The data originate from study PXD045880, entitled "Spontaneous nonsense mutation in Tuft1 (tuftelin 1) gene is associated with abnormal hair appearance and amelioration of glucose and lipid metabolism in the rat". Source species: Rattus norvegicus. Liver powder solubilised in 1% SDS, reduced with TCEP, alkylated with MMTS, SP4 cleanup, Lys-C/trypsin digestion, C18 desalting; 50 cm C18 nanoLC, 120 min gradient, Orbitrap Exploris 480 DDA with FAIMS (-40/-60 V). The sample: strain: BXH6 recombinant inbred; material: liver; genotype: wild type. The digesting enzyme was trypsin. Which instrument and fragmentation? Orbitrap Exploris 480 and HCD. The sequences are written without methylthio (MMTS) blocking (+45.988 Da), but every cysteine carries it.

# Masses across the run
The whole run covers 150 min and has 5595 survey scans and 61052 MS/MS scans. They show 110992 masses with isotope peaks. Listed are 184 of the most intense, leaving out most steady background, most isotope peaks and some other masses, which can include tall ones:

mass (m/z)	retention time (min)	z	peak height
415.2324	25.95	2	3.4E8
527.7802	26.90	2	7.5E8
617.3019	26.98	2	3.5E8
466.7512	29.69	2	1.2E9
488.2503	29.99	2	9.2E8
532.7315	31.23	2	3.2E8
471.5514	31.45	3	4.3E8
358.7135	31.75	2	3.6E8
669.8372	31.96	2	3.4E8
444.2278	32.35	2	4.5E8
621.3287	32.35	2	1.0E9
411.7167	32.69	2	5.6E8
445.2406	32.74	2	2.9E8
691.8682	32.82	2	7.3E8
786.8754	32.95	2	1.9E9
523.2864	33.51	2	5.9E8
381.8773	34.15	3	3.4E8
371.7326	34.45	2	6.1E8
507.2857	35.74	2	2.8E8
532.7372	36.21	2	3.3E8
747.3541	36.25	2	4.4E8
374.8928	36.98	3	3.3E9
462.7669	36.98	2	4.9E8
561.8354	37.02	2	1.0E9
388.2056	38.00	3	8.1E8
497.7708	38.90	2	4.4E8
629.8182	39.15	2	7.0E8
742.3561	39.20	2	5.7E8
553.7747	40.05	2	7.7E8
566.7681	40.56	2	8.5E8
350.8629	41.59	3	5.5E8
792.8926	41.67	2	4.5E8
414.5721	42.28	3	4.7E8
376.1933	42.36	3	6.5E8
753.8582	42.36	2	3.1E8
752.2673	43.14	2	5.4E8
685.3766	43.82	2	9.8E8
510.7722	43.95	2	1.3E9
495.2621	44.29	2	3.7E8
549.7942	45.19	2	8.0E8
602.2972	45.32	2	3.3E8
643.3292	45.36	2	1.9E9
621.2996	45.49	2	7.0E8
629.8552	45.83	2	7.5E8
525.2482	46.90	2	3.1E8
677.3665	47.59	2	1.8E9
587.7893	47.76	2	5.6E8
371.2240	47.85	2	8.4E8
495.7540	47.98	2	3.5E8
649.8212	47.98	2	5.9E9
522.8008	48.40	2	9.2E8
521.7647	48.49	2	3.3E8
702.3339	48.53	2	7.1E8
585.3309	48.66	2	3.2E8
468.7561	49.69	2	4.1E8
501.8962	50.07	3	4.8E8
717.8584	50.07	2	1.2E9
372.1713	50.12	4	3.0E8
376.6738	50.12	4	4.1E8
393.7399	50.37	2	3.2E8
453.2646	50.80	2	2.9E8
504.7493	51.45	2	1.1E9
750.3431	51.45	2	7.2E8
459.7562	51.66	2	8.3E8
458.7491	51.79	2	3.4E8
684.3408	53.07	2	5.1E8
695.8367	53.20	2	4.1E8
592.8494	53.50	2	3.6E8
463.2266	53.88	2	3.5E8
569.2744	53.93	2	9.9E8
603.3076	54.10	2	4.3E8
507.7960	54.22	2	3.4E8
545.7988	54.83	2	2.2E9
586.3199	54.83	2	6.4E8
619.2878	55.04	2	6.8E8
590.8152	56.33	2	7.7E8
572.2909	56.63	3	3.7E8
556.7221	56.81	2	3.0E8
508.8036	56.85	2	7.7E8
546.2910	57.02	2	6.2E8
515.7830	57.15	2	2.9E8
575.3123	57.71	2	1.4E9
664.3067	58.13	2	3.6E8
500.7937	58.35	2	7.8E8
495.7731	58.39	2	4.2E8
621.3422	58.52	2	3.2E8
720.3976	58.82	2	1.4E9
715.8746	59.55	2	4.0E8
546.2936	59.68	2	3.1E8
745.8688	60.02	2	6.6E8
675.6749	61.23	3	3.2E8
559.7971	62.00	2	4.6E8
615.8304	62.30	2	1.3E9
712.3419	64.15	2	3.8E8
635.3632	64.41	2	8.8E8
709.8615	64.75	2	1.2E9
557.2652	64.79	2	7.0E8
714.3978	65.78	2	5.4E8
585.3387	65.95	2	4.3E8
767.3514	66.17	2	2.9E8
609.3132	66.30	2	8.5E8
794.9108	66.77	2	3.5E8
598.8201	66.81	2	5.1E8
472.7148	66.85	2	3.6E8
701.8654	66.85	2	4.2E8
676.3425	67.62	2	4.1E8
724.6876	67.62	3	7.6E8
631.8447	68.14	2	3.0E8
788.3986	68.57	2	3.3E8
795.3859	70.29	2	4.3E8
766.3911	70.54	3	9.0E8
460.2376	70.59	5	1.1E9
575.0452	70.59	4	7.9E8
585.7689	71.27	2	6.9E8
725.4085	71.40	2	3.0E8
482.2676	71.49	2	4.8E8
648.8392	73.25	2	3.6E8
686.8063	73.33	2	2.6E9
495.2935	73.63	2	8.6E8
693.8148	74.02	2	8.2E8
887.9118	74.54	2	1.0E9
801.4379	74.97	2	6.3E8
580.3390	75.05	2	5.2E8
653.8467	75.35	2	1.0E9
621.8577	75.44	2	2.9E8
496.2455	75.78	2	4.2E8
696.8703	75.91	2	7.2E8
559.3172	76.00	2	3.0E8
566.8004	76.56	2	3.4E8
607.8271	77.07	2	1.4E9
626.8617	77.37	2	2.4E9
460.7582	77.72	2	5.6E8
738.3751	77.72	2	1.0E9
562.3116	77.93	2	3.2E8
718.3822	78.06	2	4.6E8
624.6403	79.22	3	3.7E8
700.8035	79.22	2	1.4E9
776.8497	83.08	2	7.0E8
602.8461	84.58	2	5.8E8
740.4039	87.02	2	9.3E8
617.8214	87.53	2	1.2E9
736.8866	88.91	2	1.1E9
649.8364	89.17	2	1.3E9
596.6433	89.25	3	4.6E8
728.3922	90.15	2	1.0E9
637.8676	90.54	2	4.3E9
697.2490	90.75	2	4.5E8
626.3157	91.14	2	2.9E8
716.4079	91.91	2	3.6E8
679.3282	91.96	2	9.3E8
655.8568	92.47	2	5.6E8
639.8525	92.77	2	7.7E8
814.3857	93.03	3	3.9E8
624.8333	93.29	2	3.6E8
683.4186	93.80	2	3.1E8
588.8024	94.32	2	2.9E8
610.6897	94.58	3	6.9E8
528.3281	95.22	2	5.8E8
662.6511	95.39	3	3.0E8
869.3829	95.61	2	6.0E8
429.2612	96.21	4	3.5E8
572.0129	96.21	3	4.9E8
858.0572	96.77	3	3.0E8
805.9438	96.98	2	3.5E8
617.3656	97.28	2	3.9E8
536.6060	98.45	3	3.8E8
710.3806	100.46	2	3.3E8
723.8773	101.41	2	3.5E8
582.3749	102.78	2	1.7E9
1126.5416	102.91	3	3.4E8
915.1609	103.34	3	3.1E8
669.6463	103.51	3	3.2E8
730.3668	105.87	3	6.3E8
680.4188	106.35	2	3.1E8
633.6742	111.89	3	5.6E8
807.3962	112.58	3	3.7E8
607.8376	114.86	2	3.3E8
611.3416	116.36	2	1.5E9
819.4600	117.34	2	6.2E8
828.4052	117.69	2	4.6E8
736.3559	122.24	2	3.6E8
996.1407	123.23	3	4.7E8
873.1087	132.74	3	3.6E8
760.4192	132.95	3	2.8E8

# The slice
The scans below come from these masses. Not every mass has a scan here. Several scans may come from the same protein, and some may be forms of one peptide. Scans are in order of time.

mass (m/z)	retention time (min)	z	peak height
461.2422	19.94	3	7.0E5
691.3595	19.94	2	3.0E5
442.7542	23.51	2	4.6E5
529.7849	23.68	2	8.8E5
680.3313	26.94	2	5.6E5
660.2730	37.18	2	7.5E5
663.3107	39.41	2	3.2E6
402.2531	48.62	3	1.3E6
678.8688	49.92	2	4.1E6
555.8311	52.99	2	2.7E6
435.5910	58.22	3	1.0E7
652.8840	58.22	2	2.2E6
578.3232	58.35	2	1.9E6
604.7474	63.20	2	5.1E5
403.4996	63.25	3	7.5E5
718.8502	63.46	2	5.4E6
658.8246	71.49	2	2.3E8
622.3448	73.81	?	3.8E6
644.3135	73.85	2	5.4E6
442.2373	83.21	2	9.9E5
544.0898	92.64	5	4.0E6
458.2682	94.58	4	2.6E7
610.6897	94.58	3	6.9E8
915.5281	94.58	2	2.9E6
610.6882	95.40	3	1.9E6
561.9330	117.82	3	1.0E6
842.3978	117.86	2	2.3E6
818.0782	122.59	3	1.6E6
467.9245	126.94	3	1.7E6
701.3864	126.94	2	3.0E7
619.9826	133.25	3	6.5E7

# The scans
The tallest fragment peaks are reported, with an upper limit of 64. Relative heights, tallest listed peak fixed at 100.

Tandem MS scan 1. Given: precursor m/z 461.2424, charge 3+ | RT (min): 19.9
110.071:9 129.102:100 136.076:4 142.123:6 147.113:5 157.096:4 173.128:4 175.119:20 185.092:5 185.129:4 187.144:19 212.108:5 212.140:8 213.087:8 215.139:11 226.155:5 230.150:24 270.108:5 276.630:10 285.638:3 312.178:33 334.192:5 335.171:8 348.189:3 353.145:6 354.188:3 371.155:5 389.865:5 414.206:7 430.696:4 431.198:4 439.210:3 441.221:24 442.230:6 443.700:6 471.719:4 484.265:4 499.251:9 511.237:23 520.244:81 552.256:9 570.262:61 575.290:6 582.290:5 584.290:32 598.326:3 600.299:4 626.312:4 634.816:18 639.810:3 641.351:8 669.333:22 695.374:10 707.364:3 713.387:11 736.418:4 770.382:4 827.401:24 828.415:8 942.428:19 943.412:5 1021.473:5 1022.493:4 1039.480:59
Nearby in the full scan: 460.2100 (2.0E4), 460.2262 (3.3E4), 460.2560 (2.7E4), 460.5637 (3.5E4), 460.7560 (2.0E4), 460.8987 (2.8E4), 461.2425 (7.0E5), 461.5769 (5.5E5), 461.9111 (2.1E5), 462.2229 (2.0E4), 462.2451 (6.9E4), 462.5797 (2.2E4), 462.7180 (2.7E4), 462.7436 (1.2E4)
Leading candidate: ITKPDGTVEEHR
Confidence: 99%
Lower-ranked matches: -
Source protein: HCLS1-associated protein X-1 (Hax1, Q7TSE9)
Explained peaks: {"175.12": "y1", "312.18": "y2", "441.22": "y3", "570.26": "y4", "285.64": "y4(2+)", "669.33": "y5", "335.17": "y5(2+)", "770.38": "y6", "827.40": "y7", "414.21": "y7(2+)", "942.43": "y8", "471.72": "y8(2+)", "1039.48": "y9", "520.24": "y9(2+)", "584.29": "y10(2+)", "389.87": "y10(3+)", "634.82": "y11(2+)", "215.14": "b2", "713.39": "b7", "212.11": "y3-H2O(2+)", "552.26": "y4-H2O", "276.63": "y4-H2O(2+)", "1021.47": "y9-H2O", "511.24": "y9-H2O(2+)", "575.29": "y10-H2O(2+)", "695.37": "b7-H2O", "348.19": "b7-H2O(2+)", "187.14": "a2", "185.09": "internal PD-CO", "212.14": "internal TK-H2O", "213.09": "internal PD", "226.16": "internal KP", "230.15": "internal TK", "270.11": "internal PDG", "371.16": "internal PDGT", "442.23": "internal TKPD", "110.07": "Imm-H"}

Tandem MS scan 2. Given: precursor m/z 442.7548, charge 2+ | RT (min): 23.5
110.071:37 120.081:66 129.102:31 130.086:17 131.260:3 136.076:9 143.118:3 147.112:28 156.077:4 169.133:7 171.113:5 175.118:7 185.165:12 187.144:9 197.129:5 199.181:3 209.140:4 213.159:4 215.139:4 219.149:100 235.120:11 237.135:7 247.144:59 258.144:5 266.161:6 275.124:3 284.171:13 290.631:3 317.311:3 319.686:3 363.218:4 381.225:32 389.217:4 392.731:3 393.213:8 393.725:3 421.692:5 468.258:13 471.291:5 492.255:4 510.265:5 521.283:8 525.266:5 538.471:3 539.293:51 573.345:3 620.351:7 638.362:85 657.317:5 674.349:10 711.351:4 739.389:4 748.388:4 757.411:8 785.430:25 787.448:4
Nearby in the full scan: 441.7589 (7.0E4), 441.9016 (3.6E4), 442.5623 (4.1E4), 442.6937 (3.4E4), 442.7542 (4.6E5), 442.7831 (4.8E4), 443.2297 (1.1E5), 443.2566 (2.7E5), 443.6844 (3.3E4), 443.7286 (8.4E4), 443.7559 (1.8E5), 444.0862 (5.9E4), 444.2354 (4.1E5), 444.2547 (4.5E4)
Leading candidate: VFVASPHK
Confidence: 99%
Lower-ranked matches: -
Source protein: Calcium binding protein 39-like (Cab39l, F7FIZ4)
Explained peaks: {"147.11": "y1", "284.17": "y2", "381.23": "y3", "468.26": "y4", "539.29": "y5", "638.36": "y6", "319.69": "y6(2+)", "785.43": "y7", "247.14": "b2", "129.10": "y1-H2O", "130.09": "y1-NH3", "266.16": "y2-H2O", "521.28": "y5-H2O", "620.35": "y6-H2O", "219.15": "a2", "143.12": "internal VA-CO", "171.11": "internal VA", "235.12": "internal PH", "258.14": "internal VAS", "110.07": "Imm-H", "120.08": "Imm-F"}

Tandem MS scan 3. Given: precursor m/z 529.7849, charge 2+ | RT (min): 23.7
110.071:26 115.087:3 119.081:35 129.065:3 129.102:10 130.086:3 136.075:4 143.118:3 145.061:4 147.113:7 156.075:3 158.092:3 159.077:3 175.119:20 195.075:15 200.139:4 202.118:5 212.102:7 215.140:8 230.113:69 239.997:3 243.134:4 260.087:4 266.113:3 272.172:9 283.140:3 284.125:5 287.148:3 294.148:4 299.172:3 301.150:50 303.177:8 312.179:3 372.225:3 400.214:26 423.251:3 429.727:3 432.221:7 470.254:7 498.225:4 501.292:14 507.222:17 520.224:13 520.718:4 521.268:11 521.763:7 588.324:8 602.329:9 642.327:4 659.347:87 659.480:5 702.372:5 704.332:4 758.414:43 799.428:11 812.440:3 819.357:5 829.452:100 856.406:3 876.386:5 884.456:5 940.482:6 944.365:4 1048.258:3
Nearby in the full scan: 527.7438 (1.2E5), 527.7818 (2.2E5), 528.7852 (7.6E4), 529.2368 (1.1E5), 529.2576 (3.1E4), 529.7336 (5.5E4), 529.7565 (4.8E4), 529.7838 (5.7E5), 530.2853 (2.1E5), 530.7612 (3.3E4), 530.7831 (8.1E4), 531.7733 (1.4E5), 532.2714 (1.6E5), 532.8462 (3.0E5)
Leading candidate: TQAVGAVEQR
Confidence: 99%
Lower-ranked matches: -
Source protein: Protein KTI12 homolog (Kti12, Q5I0L7)
Explained peaks: {"175.12": "y1", "303.18": "y2", "432.22": "y3", "602.33": "y5", "659.35": "y6", "758.41": "y7", "829.45": "y8", "230.11": "b2", "301.15": "b3", "400.21": "b4", "884.46": "b9", "158.09": "y1-NH3", "642.33": "y6-NH3", "940.48": "y9-NH3", "470.25": "y9-H2O(2+)", "212.10": "b2-H2O", "283.14": "b3-H2O", "284.13": "b3-NH3", "202.12": "a2", "372.23": "a4", "521.27": "precursor-NH3(2+)", "129.07": "internal GA", "299.17": "internal QAV"}

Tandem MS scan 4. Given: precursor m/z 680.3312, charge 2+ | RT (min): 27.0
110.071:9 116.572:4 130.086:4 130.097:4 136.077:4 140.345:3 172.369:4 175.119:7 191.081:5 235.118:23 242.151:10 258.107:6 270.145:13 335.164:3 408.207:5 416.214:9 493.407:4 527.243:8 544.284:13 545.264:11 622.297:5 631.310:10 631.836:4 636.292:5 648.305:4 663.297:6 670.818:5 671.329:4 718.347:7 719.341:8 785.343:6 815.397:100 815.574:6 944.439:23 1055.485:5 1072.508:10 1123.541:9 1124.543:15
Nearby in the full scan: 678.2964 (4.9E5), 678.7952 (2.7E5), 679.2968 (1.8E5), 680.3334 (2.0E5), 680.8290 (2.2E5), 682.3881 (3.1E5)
Leading candidate: SSLQEPSSPGQSR
Confidence: 99%
Lower-ranked matches: -
Source protein: TATA element modulatory factor 1 (Tmf1, A0A0G2JZ48)
Explained peaks: {"175.12": "y1", "544.28": "y5", "631.31": "y6", "718.35": "y7", "815.40": "y8", "408.21": "y8(2+)", "944.44": "y9", "1072.51": "y10", "416.21": "b4", "545.26": "b5", "1055.49": "y10-NH3", "270.15": "b3-H2O", "527.24": "b5-H2O", "671.33": "precursor-H2O(2+)", "242.15": "internal LQ", "258.11": "internal QE"}

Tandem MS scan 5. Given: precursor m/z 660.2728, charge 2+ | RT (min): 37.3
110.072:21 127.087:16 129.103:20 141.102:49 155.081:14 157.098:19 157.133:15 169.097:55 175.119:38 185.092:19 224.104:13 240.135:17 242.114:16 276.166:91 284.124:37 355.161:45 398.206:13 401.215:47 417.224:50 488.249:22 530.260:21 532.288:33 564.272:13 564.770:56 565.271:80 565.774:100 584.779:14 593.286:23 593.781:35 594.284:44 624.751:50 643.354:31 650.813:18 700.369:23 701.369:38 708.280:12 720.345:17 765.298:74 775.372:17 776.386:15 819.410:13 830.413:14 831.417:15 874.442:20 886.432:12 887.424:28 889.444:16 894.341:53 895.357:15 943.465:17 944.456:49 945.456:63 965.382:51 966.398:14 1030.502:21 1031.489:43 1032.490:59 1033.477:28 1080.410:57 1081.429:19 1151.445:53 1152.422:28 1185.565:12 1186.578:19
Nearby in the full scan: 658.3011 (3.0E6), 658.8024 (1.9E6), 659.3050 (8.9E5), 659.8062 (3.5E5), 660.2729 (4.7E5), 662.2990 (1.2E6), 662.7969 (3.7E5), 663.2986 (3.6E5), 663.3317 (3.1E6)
Leading candidate: APADAEGCAPDTR
Confidence: 99%
Lower-ranked matches: -
Source protein: Ring finger protein 149 (Rnf149, D3ZI66)
Explained peaks: {"175.12": "y1", "276.17": "y2", "488.25": "y4", "708.28": "y6", "765.30": "y7", "894.34": "y8", "965.38": "y9", "1080.41": "y10", "1151.45": "y11", "624.75": "y12(2+)", "169.10": "b2", "240.14": "b3", "355.16": "b4", "141.10": "a2", "284.12": "internal PAD"}

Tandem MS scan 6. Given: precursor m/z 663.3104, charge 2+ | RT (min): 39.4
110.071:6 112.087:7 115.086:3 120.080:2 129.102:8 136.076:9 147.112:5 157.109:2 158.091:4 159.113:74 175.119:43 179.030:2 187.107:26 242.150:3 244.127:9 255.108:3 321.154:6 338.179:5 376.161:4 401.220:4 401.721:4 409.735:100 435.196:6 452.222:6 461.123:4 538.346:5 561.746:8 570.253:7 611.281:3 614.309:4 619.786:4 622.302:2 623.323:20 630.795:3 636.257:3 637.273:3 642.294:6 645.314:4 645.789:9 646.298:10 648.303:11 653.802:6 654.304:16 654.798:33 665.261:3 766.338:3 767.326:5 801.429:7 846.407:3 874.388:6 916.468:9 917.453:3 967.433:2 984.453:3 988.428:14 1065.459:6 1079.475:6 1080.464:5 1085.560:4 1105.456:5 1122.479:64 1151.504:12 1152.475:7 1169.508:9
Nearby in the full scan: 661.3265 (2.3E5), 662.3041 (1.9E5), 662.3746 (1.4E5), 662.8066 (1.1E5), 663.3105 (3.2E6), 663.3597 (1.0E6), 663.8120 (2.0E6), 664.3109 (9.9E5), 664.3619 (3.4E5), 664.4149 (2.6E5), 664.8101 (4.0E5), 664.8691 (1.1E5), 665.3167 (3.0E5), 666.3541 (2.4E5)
Leading candidate: SVGCDRPINYR
Confidence: 99%
Lower-ranked matches: -
Source protein: 15-oxoprostaglandin 13-reductase (Ptgr3, D4A264)
Explained peaks: {"175.12": "y1", "338.18": "y2", "452.22": "y3", "409.74": "y6(2+)", "570.25": "y9(2+)", "619.79": "y10(2+)", "187.11": "b2", "244.13": "b3", "874.39": "b8", "988.43": "b9", "1151.50": "b10", "157.11": "y1-H2O", "158.09": "y1-NH3", "321.15": "y2-NH3", "435.20": "y3-NH3", "801.43": "y6-NH3", "401.22": "y6-NH3(2+)", "916.47": "y7-NH3", "1065.46": "y8-NH3", "1122.48": "y9-NH3", "561.75": "y9-NH3(2+)", "611.28": "y10-NH3(2+)", "159.11": "a2", "654.30": "precursor-H2O(2+)", "654.80": "precursor-NH3(2+)", "112.09": "Imm-R-NH3", "136.08": "Imm-Y", "401.72": "y6-NH3(2+) iso1"}

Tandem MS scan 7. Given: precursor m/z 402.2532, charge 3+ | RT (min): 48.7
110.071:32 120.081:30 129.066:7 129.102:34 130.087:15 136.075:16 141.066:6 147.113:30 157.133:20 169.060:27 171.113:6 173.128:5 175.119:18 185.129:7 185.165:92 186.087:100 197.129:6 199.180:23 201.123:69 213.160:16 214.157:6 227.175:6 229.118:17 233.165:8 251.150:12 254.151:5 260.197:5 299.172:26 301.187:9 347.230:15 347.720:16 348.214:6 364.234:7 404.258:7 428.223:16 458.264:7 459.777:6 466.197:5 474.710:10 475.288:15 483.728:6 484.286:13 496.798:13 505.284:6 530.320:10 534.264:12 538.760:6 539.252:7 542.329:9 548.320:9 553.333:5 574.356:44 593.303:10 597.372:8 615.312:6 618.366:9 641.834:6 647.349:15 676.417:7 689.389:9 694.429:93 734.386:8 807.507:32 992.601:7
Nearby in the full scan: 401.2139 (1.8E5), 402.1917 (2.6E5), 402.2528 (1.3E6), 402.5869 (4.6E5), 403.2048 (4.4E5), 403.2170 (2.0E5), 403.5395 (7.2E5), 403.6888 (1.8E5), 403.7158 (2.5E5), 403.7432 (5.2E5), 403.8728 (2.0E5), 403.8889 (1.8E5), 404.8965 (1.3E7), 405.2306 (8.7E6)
Leading candidate: VIGQLPLHTVK
Confidence: 99%
Lower-ranked matches: -
Source protein: Ring finger protein 149 (Rnf149, D3ZI66)
Explained peaks: {"147.11": "y1", "347.23": "y3", "484.29": "y4", "597.37": "y5", "694.43": "y6", "347.72": "y6(2+)", "807.51": "y7", "404.26": "y7(2+)", "992.60": "y9", "496.80": "y9(2+)", "553.33": "y10(2+)", "213.16": "b2", "129.10": "y1-H2O", "130.09": "y1-NH3", "676.42": "y6-H2O", "459.78": "y8-NH3(2+)", "185.17": "a2", "299.17": "internal IGQ", "548.32": "internal PLHTV", "110.07": "Imm-H"}

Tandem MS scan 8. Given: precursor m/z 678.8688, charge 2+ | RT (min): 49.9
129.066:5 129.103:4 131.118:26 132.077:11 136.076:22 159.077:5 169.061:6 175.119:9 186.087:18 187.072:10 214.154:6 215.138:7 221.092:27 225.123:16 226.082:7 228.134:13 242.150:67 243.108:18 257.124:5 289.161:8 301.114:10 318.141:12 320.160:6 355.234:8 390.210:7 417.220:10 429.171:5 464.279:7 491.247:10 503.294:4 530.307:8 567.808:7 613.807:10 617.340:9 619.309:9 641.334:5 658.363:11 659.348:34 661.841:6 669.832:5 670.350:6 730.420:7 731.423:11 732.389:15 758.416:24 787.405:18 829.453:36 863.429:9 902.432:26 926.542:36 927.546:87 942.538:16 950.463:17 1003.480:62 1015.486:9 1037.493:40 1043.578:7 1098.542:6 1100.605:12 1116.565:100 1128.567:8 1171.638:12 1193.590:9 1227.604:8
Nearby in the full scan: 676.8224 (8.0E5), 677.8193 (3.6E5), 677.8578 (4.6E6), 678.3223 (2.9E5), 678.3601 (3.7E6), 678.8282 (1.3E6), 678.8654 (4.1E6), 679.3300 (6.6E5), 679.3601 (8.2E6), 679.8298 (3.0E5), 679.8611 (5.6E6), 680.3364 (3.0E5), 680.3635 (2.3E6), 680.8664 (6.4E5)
Leading candidate: GQAGTLAVGAEGGLR
Confidence: 99%
Lower-ranked matches: -
Source protein: Alpha-mannosidase 2C1 (Man2c1, P21139)
Explained peaks: {"175.12": "y1", "659.35": "y7", "758.42": "y8", "829.45": "y9", "942.54": "y10", "1043.58": "y11", "1100.61": "y12", "1171.64": "y13", "186.09": "b2", "257.12": "b3", "641.33": "y7-H2O", "169.06": "b2-NH3", "670.35": "precursor-NH3(2+)"}
Probably co-isolated: LQLTDEQLQNR, charge 2, m/z 679.36; its peaks: b2 242.15, y2 289.16, b3 355.23, y3 417.22, y4 530.31, y5 658.36, y6 787.41, y7 902.43, y8 1003.48, y9 1116.57

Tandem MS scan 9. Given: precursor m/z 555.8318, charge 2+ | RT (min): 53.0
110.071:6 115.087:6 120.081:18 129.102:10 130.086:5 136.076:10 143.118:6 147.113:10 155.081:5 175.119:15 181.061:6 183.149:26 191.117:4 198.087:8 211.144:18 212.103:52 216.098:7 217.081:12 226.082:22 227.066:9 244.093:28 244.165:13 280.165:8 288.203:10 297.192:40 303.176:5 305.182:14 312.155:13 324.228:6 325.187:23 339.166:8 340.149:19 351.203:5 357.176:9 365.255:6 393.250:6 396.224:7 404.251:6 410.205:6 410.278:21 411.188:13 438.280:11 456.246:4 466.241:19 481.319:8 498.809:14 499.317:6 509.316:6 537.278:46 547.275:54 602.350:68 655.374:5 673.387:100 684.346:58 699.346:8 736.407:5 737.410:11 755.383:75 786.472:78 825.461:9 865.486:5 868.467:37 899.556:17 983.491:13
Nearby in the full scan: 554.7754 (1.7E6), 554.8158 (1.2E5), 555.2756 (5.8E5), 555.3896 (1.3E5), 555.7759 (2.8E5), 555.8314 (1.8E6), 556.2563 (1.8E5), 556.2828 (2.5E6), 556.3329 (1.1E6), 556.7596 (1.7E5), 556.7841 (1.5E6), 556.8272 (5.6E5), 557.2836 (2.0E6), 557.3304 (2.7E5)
Leading candidate: GGPLLAPTVSAK
Confidence: 99%
Lower-ranked matches: -
Source protein: Probable ATP-dependent RNA helicase DDX46 (Ddx46, Q62780)
Explained peaks: {"147.11": "y1", "305.18": "y3", "404.25": "y4", "602.35": "y6", "673.39": "y7", "786.47": "y8", "899.56": "y9", "498.81": "y10(2+)", "212.10": "b3", "325.19": "b4", "129.10": "y1-H2O", "130.09": "y1-NH3", "655.37": "y7-H2O", "297.19": "a4", "324.23": "internal PLL", "456.25": "internal PTVSA"}

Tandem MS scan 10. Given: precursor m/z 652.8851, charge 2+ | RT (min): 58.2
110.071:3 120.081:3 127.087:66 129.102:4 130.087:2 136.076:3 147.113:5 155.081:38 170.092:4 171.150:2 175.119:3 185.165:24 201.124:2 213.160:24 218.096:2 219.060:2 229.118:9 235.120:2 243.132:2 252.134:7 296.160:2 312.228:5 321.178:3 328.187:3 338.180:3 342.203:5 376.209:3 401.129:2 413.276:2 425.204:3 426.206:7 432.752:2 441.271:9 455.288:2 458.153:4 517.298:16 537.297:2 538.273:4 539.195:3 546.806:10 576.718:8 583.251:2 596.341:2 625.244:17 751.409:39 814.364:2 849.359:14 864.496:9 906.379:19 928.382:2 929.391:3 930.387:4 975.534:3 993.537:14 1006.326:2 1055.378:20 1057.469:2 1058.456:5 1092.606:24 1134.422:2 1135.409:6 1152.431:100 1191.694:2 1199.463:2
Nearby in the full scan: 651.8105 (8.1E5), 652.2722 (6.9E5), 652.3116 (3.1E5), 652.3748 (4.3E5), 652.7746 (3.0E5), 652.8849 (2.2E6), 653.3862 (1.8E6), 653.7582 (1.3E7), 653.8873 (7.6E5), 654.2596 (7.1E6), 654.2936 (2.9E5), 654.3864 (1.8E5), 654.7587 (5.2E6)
Leading candidate: LVVELPHPVSSK
Confidence: 99%
Lower-ranked matches: -
Source protein: 15-oxoprostaglandin 13-reductase (Ptgr3, D4A264)
Explained peaks: {"147.11": "y1", "321.18": "y3", "517.30": "y5", "751.41": "y7", "376.21": "y7(2+)", "864.50": "y8", "432.75": "y8(2+)", "993.54": "y9", "1092.61": "y10", "546.81": "y10(2+)", "596.34": "y11(2+)", "213.16": "b2", "312.23": "b3", "441.27": "b4", "129.10": "y1-H2O", "130.09": "y1-NH3", "975.53": "y9-H2O", "185.17": "a2", "413.28": "a4", "328.19": "internal VVE", "342.20": "internal VEL", "110.07": "Imm-H"}
Probably co-isolated: GPPCGPVNCNEK, charge 2, m/z 653.76; its peaks: b2 155.08, b3 252.13, b4 401.13, b5 458.15, y4 539.20, y7 849.36, y8 906.38, y9 1055.38, y10 1152.43

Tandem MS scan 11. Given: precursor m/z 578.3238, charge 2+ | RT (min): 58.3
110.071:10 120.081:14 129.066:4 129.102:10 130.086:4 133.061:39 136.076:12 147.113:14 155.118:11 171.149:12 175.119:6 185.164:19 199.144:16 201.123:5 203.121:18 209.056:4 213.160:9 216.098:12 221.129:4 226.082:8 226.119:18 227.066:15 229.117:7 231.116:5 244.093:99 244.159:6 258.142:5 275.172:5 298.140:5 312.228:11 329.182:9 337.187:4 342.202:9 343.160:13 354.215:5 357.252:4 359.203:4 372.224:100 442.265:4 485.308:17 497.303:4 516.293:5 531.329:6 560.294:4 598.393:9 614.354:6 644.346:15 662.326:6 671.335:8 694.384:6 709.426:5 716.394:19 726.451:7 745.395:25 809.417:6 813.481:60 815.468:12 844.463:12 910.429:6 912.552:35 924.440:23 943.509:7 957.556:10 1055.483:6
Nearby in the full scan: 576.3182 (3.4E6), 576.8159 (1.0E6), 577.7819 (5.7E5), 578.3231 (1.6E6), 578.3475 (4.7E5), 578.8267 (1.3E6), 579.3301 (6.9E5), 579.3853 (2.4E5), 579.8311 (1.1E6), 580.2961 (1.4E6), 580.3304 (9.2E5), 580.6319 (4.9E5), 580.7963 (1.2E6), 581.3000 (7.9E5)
Leading candidate: DQVSQLLPQK
Confidence: 99%
Lower-ranked matches: -
Source protein: Deoxynucleoside triphosphate triphosphohydrolase SAMHD1 (Samhd1, D3Z898)
Explained peaks: {"147.11": "y1", "275.17": "y2", "372.22": "y3", "485.31": "y4", "598.39": "y5", "726.45": "y6", "813.48": "y7", "912.55": "y8", "244.09": "b2", "343.16": "b3", "671.34": "b6", "129.10": "y1-H2O", "130.09": "y1-NH3", "258.14": "y2-NH3", "354.22": "y3-H2O", "709.43": "y6-NH3", "226.08": "b2-H2O", "227.07": "b2-NH3", "216.10": "a2", "226.12": "internal PQ", "329.18": "internal SQL", "442.27": "internal SQLL"}

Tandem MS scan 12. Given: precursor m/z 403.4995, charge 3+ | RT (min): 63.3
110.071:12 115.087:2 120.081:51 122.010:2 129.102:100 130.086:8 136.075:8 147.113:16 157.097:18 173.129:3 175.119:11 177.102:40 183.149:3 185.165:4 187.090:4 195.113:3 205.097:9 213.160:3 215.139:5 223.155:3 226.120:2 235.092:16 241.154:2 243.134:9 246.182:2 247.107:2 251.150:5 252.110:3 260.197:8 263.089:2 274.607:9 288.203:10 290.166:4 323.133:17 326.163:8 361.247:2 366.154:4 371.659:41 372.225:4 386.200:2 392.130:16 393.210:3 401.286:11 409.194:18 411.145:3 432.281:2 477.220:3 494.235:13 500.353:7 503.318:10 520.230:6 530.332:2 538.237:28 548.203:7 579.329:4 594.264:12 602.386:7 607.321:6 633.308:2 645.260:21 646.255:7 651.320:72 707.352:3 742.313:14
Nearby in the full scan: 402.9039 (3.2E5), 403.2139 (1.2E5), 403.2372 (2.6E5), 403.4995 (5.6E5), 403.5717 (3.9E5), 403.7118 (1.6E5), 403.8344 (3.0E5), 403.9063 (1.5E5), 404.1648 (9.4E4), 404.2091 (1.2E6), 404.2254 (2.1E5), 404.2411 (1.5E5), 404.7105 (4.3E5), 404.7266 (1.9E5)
Leading candidate: GFCLPPHCSR
Confidence: 99%
Lower-ranked matches: -
Source protein: Creatine kinase B-type (Ckb, P07335)
Explained peaks: {"175.12": "y1", "411.15": "y3", "548.20": "y4", "274.61": "y4(2+)", "645.26": "y5", "323.13": "y5(2+)", "742.31": "y6", "371.66": "y6(2+)", "205.10": "b2", "177.10": "a2", "110.07": "Imm-H", "120.08": "Imm-F"}
Probably co-isolated: HIQDIVAATLK, charge 3, m/z 403.57; its peaks: y1 147.11, b2 251.15, y2 260.20, y3 361.25, y4 432.28, b4 494.24, y5 503.32, y6 602.39, b5 607.32

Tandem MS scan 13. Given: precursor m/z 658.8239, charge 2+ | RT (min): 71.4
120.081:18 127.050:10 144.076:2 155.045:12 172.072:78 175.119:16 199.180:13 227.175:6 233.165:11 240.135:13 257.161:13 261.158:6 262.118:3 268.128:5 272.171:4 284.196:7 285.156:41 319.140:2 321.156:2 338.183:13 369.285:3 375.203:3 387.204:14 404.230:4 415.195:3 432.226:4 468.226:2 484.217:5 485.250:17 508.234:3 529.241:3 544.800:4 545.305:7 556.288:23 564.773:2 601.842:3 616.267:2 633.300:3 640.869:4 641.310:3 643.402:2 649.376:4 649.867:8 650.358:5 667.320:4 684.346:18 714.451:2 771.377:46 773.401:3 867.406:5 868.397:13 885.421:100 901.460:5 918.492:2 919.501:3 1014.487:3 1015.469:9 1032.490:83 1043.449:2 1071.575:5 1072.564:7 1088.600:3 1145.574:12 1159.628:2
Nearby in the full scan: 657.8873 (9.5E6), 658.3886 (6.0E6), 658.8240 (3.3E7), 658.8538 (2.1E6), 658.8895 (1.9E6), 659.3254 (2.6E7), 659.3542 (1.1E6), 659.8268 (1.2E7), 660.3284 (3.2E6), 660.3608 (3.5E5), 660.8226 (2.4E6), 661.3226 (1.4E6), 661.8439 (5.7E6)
Leading candidate: GNLFNSQAFYR
Confidence: 99%
Lower-ranked matches: -
Source protein: Bile acid-CoA:amino acid N-acyltransferase (Baat, Q63276)
Explained peaks: {"175.12": "y1", "338.18": "y2", "485.25": "y3", "556.29": "y4", "684.35": "y5", "771.38": "y6", "885.42": "y7", "1032.49": "y8", "1145.57": "y9", "172.07": "b2", "285.16": "b3", "432.23": "b4", "633.30": "b6", "321.16": "y2-NH3", "468.23": "y3-NH3", "667.32": "y5-NH3", "867.41": "y7-H2O", "868.40": "y7-NH3", "1014.49": "y8-H2O", "1015.47": "y8-NH3", "508.23": "y8-NH3(2+)", "564.77": "y9-NH3(2+)", "155.05": "b2-NH3", "268.13": "b3-NH3", "415.20": "b4-NH3", "529.24": "b5-NH3", "616.27": "b6-NH3", "144.08": "a2", "257.16": "a3", "404.23": "a4", "233.17": "internal LF-CO", "261.16": "internal LF", "262.12": "internal FN", "375.20": "internal NLF", "120.08": "Imm-F"}

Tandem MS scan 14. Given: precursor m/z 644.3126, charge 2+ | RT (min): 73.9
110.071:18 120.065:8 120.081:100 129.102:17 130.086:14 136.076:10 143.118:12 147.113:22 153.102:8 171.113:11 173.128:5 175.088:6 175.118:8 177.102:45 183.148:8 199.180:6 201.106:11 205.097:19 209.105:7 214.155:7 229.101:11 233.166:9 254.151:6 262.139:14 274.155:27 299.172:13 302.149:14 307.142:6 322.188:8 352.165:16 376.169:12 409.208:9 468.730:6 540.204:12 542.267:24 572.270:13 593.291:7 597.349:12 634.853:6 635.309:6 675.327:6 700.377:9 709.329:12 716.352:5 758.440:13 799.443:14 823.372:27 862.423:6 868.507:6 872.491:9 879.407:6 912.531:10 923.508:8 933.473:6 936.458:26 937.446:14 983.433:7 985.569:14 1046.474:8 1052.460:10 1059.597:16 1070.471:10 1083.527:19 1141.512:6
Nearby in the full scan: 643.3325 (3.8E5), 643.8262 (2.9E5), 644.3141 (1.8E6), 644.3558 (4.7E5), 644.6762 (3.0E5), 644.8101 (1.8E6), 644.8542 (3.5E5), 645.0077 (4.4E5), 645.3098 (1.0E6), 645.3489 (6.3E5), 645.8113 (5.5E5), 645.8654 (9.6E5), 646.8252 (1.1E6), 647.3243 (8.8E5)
Leading candidate: GFFLNHYFDK
Confidence: 99%
Lower-ranked matches: -
Source protein: 15-oxoprostaglandin 13-reductase (Ptgr3, D4A264)
Explained peaks: {"147.11": "y1", "262.14": "y2", "409.21": "y3", "572.27": "y4", "709.33": "y5", "823.37": "y6", "936.46": "y7", "468.73": "y7(2+)", "1083.53": "y8", "542.27": "y8(2+)", "205.10": "b2", "352.17": "b3", "716.35": "b6", "879.41": "b7", "1141.51": "b9", "129.10": "y1-H2O", "130.09": "y1-NH3", "177.10": "a2", "635.31": "precursor-H2O(2+)", "110.07": "Imm-H", "120.08": "Imm-F", "136.08": "Imm-Y"}

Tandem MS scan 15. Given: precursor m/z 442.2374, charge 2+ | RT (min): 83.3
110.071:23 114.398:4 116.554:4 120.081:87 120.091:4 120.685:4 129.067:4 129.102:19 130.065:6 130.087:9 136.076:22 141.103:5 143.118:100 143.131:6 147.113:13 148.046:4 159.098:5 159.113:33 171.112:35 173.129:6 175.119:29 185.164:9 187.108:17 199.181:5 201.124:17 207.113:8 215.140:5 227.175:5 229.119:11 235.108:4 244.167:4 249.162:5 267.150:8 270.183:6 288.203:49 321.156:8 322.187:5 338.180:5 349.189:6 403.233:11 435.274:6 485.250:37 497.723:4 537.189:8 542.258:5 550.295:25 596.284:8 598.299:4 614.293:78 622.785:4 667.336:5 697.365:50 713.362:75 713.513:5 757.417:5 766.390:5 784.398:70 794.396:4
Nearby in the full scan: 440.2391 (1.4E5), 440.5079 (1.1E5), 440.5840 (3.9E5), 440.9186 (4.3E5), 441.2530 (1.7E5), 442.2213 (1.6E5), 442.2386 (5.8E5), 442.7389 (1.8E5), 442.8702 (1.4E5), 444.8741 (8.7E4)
Leading candidate: SVFDLFR
Confidence: 80%
Lower-ranked matches: -
Source protein: HCLS1-associated protein X-1 (Hax1, Q7TSE9), if the peptide is right
Explained peaks: {"175.12": "y1", "322.19": "y2", "435.27": "y3", "550.30": "y4", "697.37": "y5", "349.19": "y5(2+)", "187.11": "b2", "159.11": "a2", "120.08": "Imm-F"}

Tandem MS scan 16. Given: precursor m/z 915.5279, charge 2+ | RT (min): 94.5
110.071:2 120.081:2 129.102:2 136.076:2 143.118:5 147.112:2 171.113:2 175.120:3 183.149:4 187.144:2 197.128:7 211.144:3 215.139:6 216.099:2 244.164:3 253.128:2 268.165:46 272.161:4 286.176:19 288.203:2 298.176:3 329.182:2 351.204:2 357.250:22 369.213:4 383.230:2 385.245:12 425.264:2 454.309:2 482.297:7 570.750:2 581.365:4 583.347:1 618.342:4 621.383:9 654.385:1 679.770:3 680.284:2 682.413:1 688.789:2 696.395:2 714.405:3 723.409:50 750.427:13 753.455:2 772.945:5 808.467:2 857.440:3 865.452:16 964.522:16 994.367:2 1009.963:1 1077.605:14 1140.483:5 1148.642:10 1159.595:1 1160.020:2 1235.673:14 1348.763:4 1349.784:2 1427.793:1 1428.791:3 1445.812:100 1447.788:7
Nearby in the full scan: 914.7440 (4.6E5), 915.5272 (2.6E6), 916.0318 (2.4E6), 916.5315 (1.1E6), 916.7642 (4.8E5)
Leading candidate: LTAVPLSALVDEPVHIR
Confidence: 99%
Lower-ranked matches: -
Source protein: Bile acid-CoA:amino acid N-acyltransferase (Baat, Q63276)
Explained peaks: {"175.12": "y1", "288.20": "y2", "425.26": "y3", "621.38": "y5", "750.43": "y6", "865.45": "y7", "964.52": "y8", "1077.61": "y9", "1148.64": "y10", "1235.67": "y11", "618.34": "y11(2+)", "1348.76": "y12", "1445.81": "y13", "723.41": "y13(2+)", "772.95": "y14(2+)", "808.47": "y15(2+)", "215.14": "b2", "286.18": "b3", "385.25": "b4", "482.30": "b5", "682.41": "b7", "753.46": "b8", "1427.79": "y13-H2O", "1428.79": "y13-NH3", "714.41": "y13-H2O(2+)", "197.13": "b2-H2O", "268.17": "b3-H2O", "187.14": "a2", "357.25": "a4", "143.12": "internal AV-CO", "171.11": "internal AV", "183.15": "internal PL-CO", "211.14": "internal PL", "272.16": "internal TAV", "298.18": "internal PLS", "369.21": "internal TAVP", "581.37": "internal PLSALV", "110.07": "Imm-H"}

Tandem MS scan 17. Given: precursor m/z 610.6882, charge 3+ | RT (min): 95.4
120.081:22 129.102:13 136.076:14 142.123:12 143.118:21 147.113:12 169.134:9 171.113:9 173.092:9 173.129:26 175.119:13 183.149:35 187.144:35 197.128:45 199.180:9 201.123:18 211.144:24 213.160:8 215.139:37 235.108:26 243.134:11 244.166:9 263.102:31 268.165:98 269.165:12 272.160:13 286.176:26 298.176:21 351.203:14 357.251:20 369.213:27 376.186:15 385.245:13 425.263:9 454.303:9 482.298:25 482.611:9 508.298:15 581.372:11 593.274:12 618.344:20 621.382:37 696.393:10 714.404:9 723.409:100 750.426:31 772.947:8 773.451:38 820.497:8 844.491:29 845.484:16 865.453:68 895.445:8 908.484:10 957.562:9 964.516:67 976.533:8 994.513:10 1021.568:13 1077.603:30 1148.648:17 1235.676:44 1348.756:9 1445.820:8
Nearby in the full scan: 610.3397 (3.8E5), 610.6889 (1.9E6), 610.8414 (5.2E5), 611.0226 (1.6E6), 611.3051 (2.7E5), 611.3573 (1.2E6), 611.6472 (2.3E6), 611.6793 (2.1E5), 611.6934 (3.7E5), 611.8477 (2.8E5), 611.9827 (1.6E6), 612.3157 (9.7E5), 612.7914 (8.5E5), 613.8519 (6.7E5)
The same neutral mass as scan 16, in a different charge state. Recurring here: that scan's y9, y10, y11, y11(2+), y12, y13, y13(2+) and y14(2+).
Leading candidate: LTAVPLSALVDEPVHIR
Confidence: 99%
Lower-ranked matches: -
Source protein: Bile acid-CoA:amino acid N-acyltransferase (Baat, Q63276)
Explained peaks: {"175.12": "y1", "425.26": "y3", "621.38": "y5", "750.43": "y6", "865.45": "y7", "964.52": "y8", "1077.60": "y9", "1148.65": "y10", "1235.68": "y11", "618.34": "y11(2+)", "1348.76": "y12", "1445.82": "y13", "723.41": "y13(2+)", "772.95": "y14(2+)", "215.14": "b2", "286.18": "b3", "385.25": "b4", "482.30": "b5", "714.40": "y13-H2O(2+)", "197.13": "b2-H2O", "268.17": "b3-H2O", "187.14": "a2", "357.25": "a4", "454.30": "a5", "143.12": "internal AV-CO", "171.11": "internal AV", "173.09": "internal TA", "173.13": "internal LS-CO", "183.15": "internal PL-CO", "201.12": "internal LS", "211.14": "internal PL", "213.16": "internal LV", "272.16": "internal TAV", "298.18": "internal PLS", "369.21": "internal TAVP"}

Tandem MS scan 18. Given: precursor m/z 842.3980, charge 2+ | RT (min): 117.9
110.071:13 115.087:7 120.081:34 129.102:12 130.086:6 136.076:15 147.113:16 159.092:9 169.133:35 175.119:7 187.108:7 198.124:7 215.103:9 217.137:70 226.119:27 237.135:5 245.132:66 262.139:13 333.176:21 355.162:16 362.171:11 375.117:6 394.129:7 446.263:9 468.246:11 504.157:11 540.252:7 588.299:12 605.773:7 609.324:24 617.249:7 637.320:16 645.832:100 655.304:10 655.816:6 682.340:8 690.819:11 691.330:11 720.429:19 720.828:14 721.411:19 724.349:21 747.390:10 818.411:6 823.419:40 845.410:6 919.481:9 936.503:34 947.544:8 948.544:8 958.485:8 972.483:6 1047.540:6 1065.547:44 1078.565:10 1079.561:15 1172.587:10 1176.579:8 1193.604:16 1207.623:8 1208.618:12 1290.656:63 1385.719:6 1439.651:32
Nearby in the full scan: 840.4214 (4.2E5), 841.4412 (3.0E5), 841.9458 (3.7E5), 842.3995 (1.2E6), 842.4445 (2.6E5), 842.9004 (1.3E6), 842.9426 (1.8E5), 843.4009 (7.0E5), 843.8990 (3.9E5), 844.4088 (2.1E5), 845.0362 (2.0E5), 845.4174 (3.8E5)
Leading candidate: LMCPQEIVDYIADK
Confidence: 99%
Lower-ranked matches: -
Source protein: Acyl carrier protein (Ndufab1, A6I8V9)
Explained peaks: {"147.11": "y1", "262.14": "y2", "333.18": "y3", "446.26": "y4", "609.32": "y5", "724.35": "y6", "823.42": "y7", "936.50": "y8", "1065.55": "y9", "1193.60": "y10", "1290.66": "y11", "645.83": "y11(2+)", "1439.65": "y12", "245.13": "b2", "394.13": "b3", "129.10": "y1-H2O", "130.09": "y1-NH3", "919.48": "y8-NH3", "1047.54": "y9-H2O", "1176.58": "y10-NH3", "588.30": "y10-H2O(2+)", "637.32": "y11-NH3(2+)", "217.14": "a2", "187.11": "internal VD-CO", "198.12": "internal PQ-CO", "215.10": "internal VD", "226.12": "internal PQ", "355.16": "internal PQE", "375.12": "internal CPQ", "468.25": "internal PQEI", "504.16": "internal CPQE", "682.34": "internal PQEIVD", "136.08": "Imm-Y"}

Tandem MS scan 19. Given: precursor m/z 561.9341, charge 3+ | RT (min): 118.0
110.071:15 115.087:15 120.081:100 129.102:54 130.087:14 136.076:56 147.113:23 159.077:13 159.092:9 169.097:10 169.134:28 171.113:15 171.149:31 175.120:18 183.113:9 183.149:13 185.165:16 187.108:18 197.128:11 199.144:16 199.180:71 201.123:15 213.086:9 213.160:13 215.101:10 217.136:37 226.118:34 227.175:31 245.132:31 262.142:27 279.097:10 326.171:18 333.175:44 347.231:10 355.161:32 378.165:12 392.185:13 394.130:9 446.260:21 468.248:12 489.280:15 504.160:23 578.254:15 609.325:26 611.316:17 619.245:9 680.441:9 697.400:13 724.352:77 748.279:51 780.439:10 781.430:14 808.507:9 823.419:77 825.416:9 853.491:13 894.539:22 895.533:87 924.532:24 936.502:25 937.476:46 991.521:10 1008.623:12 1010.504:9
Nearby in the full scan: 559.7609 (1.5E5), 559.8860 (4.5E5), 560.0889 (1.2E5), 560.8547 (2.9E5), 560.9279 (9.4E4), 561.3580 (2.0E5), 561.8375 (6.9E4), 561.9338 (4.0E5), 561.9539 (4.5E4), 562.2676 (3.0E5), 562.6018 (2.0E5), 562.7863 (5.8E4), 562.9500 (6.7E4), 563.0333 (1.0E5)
The same neutral mass as scan 18, in a different charge state and at about the same time. Recurring here: scan 18's y1, y2, y3, y4, y5, y6, y7 and y8.
Leading candidate: LMCPQEIVDYIADK
Confidence: 99%
Lower-ranked matches: -
Source protein: Acyl carrier protein (Ndufab1, A6I8V9)
Explained peaks: {"147.11": "y1", "262.14": "y2", "333.18": "y3", "446.26": "y4", "609.33": "y5", "724.35": "y6", "823.42": "y7", "936.50": "y8", "245.13": "b2", "394.13": "b3", "619.25": "b5", "748.28": "b6", "129.10": "y1-H2O", "130.09": "y1-NH3", "217.14": "a2", "355.16": "internal PQE", "378.17": "internal VDY", "392.19": "internal DYI", "468.25": "internal PQEI", "504.16": "internal CPQE", "136.08": "Imm-Y"}

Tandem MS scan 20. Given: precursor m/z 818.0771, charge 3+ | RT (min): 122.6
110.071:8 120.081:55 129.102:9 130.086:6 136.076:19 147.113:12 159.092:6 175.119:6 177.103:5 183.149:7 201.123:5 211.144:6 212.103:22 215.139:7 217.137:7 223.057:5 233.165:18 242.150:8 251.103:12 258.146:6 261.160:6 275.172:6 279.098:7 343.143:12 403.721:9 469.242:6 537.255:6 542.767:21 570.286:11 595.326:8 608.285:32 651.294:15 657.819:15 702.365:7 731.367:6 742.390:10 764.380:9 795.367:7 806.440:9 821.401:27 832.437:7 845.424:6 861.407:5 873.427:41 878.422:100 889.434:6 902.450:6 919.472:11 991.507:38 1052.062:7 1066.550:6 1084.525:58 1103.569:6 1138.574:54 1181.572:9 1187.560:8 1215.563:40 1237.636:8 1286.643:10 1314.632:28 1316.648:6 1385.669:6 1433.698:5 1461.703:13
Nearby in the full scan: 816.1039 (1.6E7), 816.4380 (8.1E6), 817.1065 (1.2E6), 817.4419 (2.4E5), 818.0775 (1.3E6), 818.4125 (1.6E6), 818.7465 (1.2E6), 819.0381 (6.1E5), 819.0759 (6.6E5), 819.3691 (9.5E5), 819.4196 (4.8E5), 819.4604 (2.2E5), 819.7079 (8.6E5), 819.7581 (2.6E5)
Leading candidate: DYPRPIMPNMVFIGGINCLQK
Confidence: 99%
Lower-ranked matches: -
Source protein: UDP-glucuronosyltransferase 1A1 (Ugt1a1, Q64550)
Explained peaks: {"147.11": "y1", "275.17": "y2", "537.26": "y4", "651.29": "y5", "764.38": "y6", "821.40": "y7", "878.42": "y8", "991.51": "y9", "1138.57": "y10", "1237.64": "y11", "279.10": "b2", "742.39": "b6", "873.43": "b7", "1084.53": "b9", "542.77": "b9(2+)", "1215.56": "b10", "608.29": "b10(2+)", "1314.63": "b11", "657.82": "b11(2+)", "1461.70": "b12", "129.10": "y1-H2O", "130.09": "y1-NH3", "258.15": "y2-NH3", "251.10": "a2", "1286.64": "a11", "1433.70": "a12", "183.15": "internal PI-CO", "211.14": "internal PI", "212.10": "internal PN", "233.17": "internal FI-CO", "242.15": "internal LQ", "261.16": "internal FI", "343.14": "internal MPN", "702.37": "internal PNMVFI", "120.08": "Imm-F", "136.08": "Imm-Y"}

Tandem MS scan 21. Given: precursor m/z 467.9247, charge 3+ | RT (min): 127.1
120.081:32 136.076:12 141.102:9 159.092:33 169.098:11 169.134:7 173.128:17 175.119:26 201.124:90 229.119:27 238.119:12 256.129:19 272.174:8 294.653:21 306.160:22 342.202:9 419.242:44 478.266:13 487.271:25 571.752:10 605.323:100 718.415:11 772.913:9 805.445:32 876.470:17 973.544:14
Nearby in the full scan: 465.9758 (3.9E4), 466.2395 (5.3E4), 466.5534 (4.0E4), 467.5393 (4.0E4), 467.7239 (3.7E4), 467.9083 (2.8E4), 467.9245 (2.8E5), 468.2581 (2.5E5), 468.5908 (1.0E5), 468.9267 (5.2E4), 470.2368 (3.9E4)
Leading candidate: DLLSPASIWLMR
Confidence: 99%
Lower-ranked matches: -
Source protein: UDP-glucuronosyltransferase 1A1 (Ugt1a1, Q64550)
Explained peaks: {"175.12": "y1", "306.16": "y2", "419.24": "y3", "605.32": "y4", "718.42": "y5", "805.45": "y6", "876.47": "y7", "973.54": "y8", "487.27": "y8(2+)", "229.12": "b2", "342.20": "b3", "294.65": "y4-NH3(2+)", "478.27": "y8-H2O(2+)", "201.12": "a2", "141.10": "internal PA-CO", "169.10": "internal PA", "238.12": "internal SPA-H2O", "256.13": "internal SPA", "159.09": "Imm-W"}

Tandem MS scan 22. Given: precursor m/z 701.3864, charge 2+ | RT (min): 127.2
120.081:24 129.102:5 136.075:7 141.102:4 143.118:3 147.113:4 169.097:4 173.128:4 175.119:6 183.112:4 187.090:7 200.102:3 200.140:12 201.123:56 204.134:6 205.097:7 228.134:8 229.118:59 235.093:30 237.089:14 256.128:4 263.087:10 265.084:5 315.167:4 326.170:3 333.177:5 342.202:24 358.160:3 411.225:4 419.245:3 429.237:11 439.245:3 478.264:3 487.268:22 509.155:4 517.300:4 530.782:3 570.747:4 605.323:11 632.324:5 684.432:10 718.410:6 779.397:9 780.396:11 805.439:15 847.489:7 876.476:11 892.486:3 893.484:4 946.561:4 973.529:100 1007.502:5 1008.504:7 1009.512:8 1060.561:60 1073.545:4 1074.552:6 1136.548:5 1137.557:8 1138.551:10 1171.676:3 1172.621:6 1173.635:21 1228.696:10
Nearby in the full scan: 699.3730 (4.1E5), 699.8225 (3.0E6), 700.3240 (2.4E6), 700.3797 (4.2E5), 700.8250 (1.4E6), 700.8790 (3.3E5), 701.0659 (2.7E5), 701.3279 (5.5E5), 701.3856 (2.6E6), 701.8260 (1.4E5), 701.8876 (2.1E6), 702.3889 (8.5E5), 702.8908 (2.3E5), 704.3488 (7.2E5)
The same neutral mass as scan 21, in a different charge state and at about the same time. Recurring here: that scan's y1, y3, y4, y5, y6, y7, y8 and y8(2+).
Leading candidate: DLLSPASIWLMR
Confidence: 99%
Lower-ranked matches: -
Source protein: UDP-glucuronosyltransferase 1A1 (Ugt1a1, Q64550)
Explained peaks: {"175.12": "y1", "419.25": "y3", "605.32": "y4", "718.41": "y5", "805.44": "y6", "876.48": "y7", "973.53": "y8", "487.27": "y8(2+)", "1060.56": "y9", "530.78": "y9(2+)", "1173.64": "y10", "229.12": "b2", "342.20": "b3", "429.24": "b4", "478.26": "y8-H2O(2+)", "411.23": "b4-H2O", "201.12": "a2", "141.10": "internal PA-CO", "169.10": "internal PA", "256.13": "internal SPA"}
Probably co-isolated: CLEDIFDALEGK, charge 2, m/z 699.82; its peaks: y1 147.11, y2 204.13, b2 263.09, y3 333.18, y5 517.30, y6 632.32, y7 779.40, y9 1007.50, y10 1136.55

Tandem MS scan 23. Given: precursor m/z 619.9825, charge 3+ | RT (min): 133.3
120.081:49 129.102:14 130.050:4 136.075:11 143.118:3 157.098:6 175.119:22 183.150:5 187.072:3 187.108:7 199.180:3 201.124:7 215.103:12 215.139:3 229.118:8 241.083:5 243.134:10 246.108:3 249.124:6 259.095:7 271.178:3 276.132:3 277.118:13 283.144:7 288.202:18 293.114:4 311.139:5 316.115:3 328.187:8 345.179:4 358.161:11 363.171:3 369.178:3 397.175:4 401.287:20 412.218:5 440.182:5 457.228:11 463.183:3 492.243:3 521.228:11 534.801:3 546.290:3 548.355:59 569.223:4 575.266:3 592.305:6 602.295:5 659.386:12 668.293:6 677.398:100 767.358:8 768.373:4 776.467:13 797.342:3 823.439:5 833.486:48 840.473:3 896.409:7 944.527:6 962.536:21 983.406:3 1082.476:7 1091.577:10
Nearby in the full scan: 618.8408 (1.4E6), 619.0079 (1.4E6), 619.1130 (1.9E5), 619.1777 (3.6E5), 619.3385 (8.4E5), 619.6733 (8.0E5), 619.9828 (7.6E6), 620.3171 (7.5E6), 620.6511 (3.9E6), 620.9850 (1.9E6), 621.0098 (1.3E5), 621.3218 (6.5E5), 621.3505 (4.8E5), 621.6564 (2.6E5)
Leading candidate: VDLEYFEEGVEFLLR
Confidence: 99%
Lower-ranked matches: -
Source protein: Bile acid-CoA:amino acid N-acyltransferase (Baat, Q63276)
Explained peaks: {"175.12": "y1", "288.20": "y2", "401.29": "y3", "548.36": "y4", "677.40": "y5", "776.47": "y6", "833.49": "y7", "962.54": "y8", "1091.58": "y9", "546.29": "y9(2+)", "215.10": "b2", "328.19": "b3", "457.23": "b4", "767.36": "b6", "896.41": "b7", "1082.48": "b9", "271.18": "y2-NH3", "659.39": "y5-H2O", "944.53": "y8-H2O", "187.11": "a2", "129.10": "internal GV-CO", "157.10": "internal GV", "187.07": "internal EG", "201.12": "internal DL-CO", "215.14": "internal LE-CO", "229.12": "internal DL", "241.08": "internal EE-H2O", "243.13": "internal LE", "249.12": "internal FE-CO", "259.10": "internal EE", "277.12": "internal FE", "283.14": "internal YF-CO", "293.11": "internal EY", "311.14": "internal YF", "316.12": "internal EEG", "358.16": "internal DLE", "440.18": "internal EYF", "463.18": "internal FEEG", "521.23": "internal DLEY", "569.22": "internal EYFE", "120.08": "Imm-F", "136.08": "Imm-Y"}

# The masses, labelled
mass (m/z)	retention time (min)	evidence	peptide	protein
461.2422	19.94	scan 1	ITKPDGTVEEHR	Hax1
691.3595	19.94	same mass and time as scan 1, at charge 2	ITKPDGTVEEHR	Hax1
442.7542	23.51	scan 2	VFVASPHK	Cab39l
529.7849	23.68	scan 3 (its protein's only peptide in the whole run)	TQAVGAVEQR	Kti12 (rests on one peptide)
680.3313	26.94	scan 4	SSLQEPSSPGQSR	Tmf1
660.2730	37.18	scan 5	APADAEGCAPDTR	Rnf149
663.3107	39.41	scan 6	SVGCDRPINYR	Ptgr3
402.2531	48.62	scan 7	VIGQLPLHTVK	Rnf149
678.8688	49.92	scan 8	GQAGTLAVGAEGGLR	Man2c1
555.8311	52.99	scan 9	GGPLLAPTVSAK	Ddx46
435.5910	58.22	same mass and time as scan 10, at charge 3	LVVELPHPVSSK	Ptgr3
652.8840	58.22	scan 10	LVVELPHPVSSK	Ptgr3
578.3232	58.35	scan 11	DQVSQLLPQK	Samhd1
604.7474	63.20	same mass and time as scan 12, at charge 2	GFCLPPHCSR	Ckb
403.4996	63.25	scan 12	GFCLPPHCSR	Ckb
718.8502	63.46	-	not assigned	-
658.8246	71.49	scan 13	GNLFNSQAFYR	Baat
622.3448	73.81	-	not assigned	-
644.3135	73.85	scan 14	GFFLNHYFDK	Ptgr3
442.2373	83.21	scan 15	SVFDLFR (uncertain)	Hax1, if the peptide is right
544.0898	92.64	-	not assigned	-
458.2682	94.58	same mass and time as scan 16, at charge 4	LTAVPLSALVDEPVHIR	Baat
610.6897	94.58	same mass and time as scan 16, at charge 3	LTAVPLSALVDEPVHIR	Baat
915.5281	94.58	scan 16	LTAVPLSALVDEPVHIR	Baat
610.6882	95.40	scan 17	LTAVPLSALVDEPVHIR	Baat
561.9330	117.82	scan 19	LMCPQEIVDYIADK	Ndufab1
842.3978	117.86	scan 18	LMCPQEIVDYIADK	Ndufab1
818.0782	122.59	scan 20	DYPRPIMPNMVFIGGINCLQK	Ugt1a1
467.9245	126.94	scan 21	DLLSPASIWLMR	Ugt1a1
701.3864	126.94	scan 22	DLLSPASIWLMR	Ugt1a1
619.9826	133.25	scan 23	VDLEYFEEGVEFLLR	Baat

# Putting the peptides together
- Scans 5 and 7: 2 peptides of Ring finger protein 149 (Rnf149, D3ZI66). These scans cover residues 81-93 and 242-252 of its 394 residues.
- Scans 6, 10 and 14: 3 peptides of 15-oxoprostaglandin 13-reductase (Ptgr3, D4A264). These scans cover residues 215-225, 302-311 and 365-376 of its 377 residues.
- Scans 13, 16, 17 and 23: 3 peptides of Bile acid-CoA:amino acid N-acyltransferase (Baat, Q63276). These scans cover residues 4-20, 41-51 and 206-220 of its 420 residues.
- Scans 20, 21 and 22: 2 peptides of UDP-glucuronosyltransferase 1A1 (Ugt1a1, Q64550). These scans cover residues 248-259 and 265-285 of its 535 residues.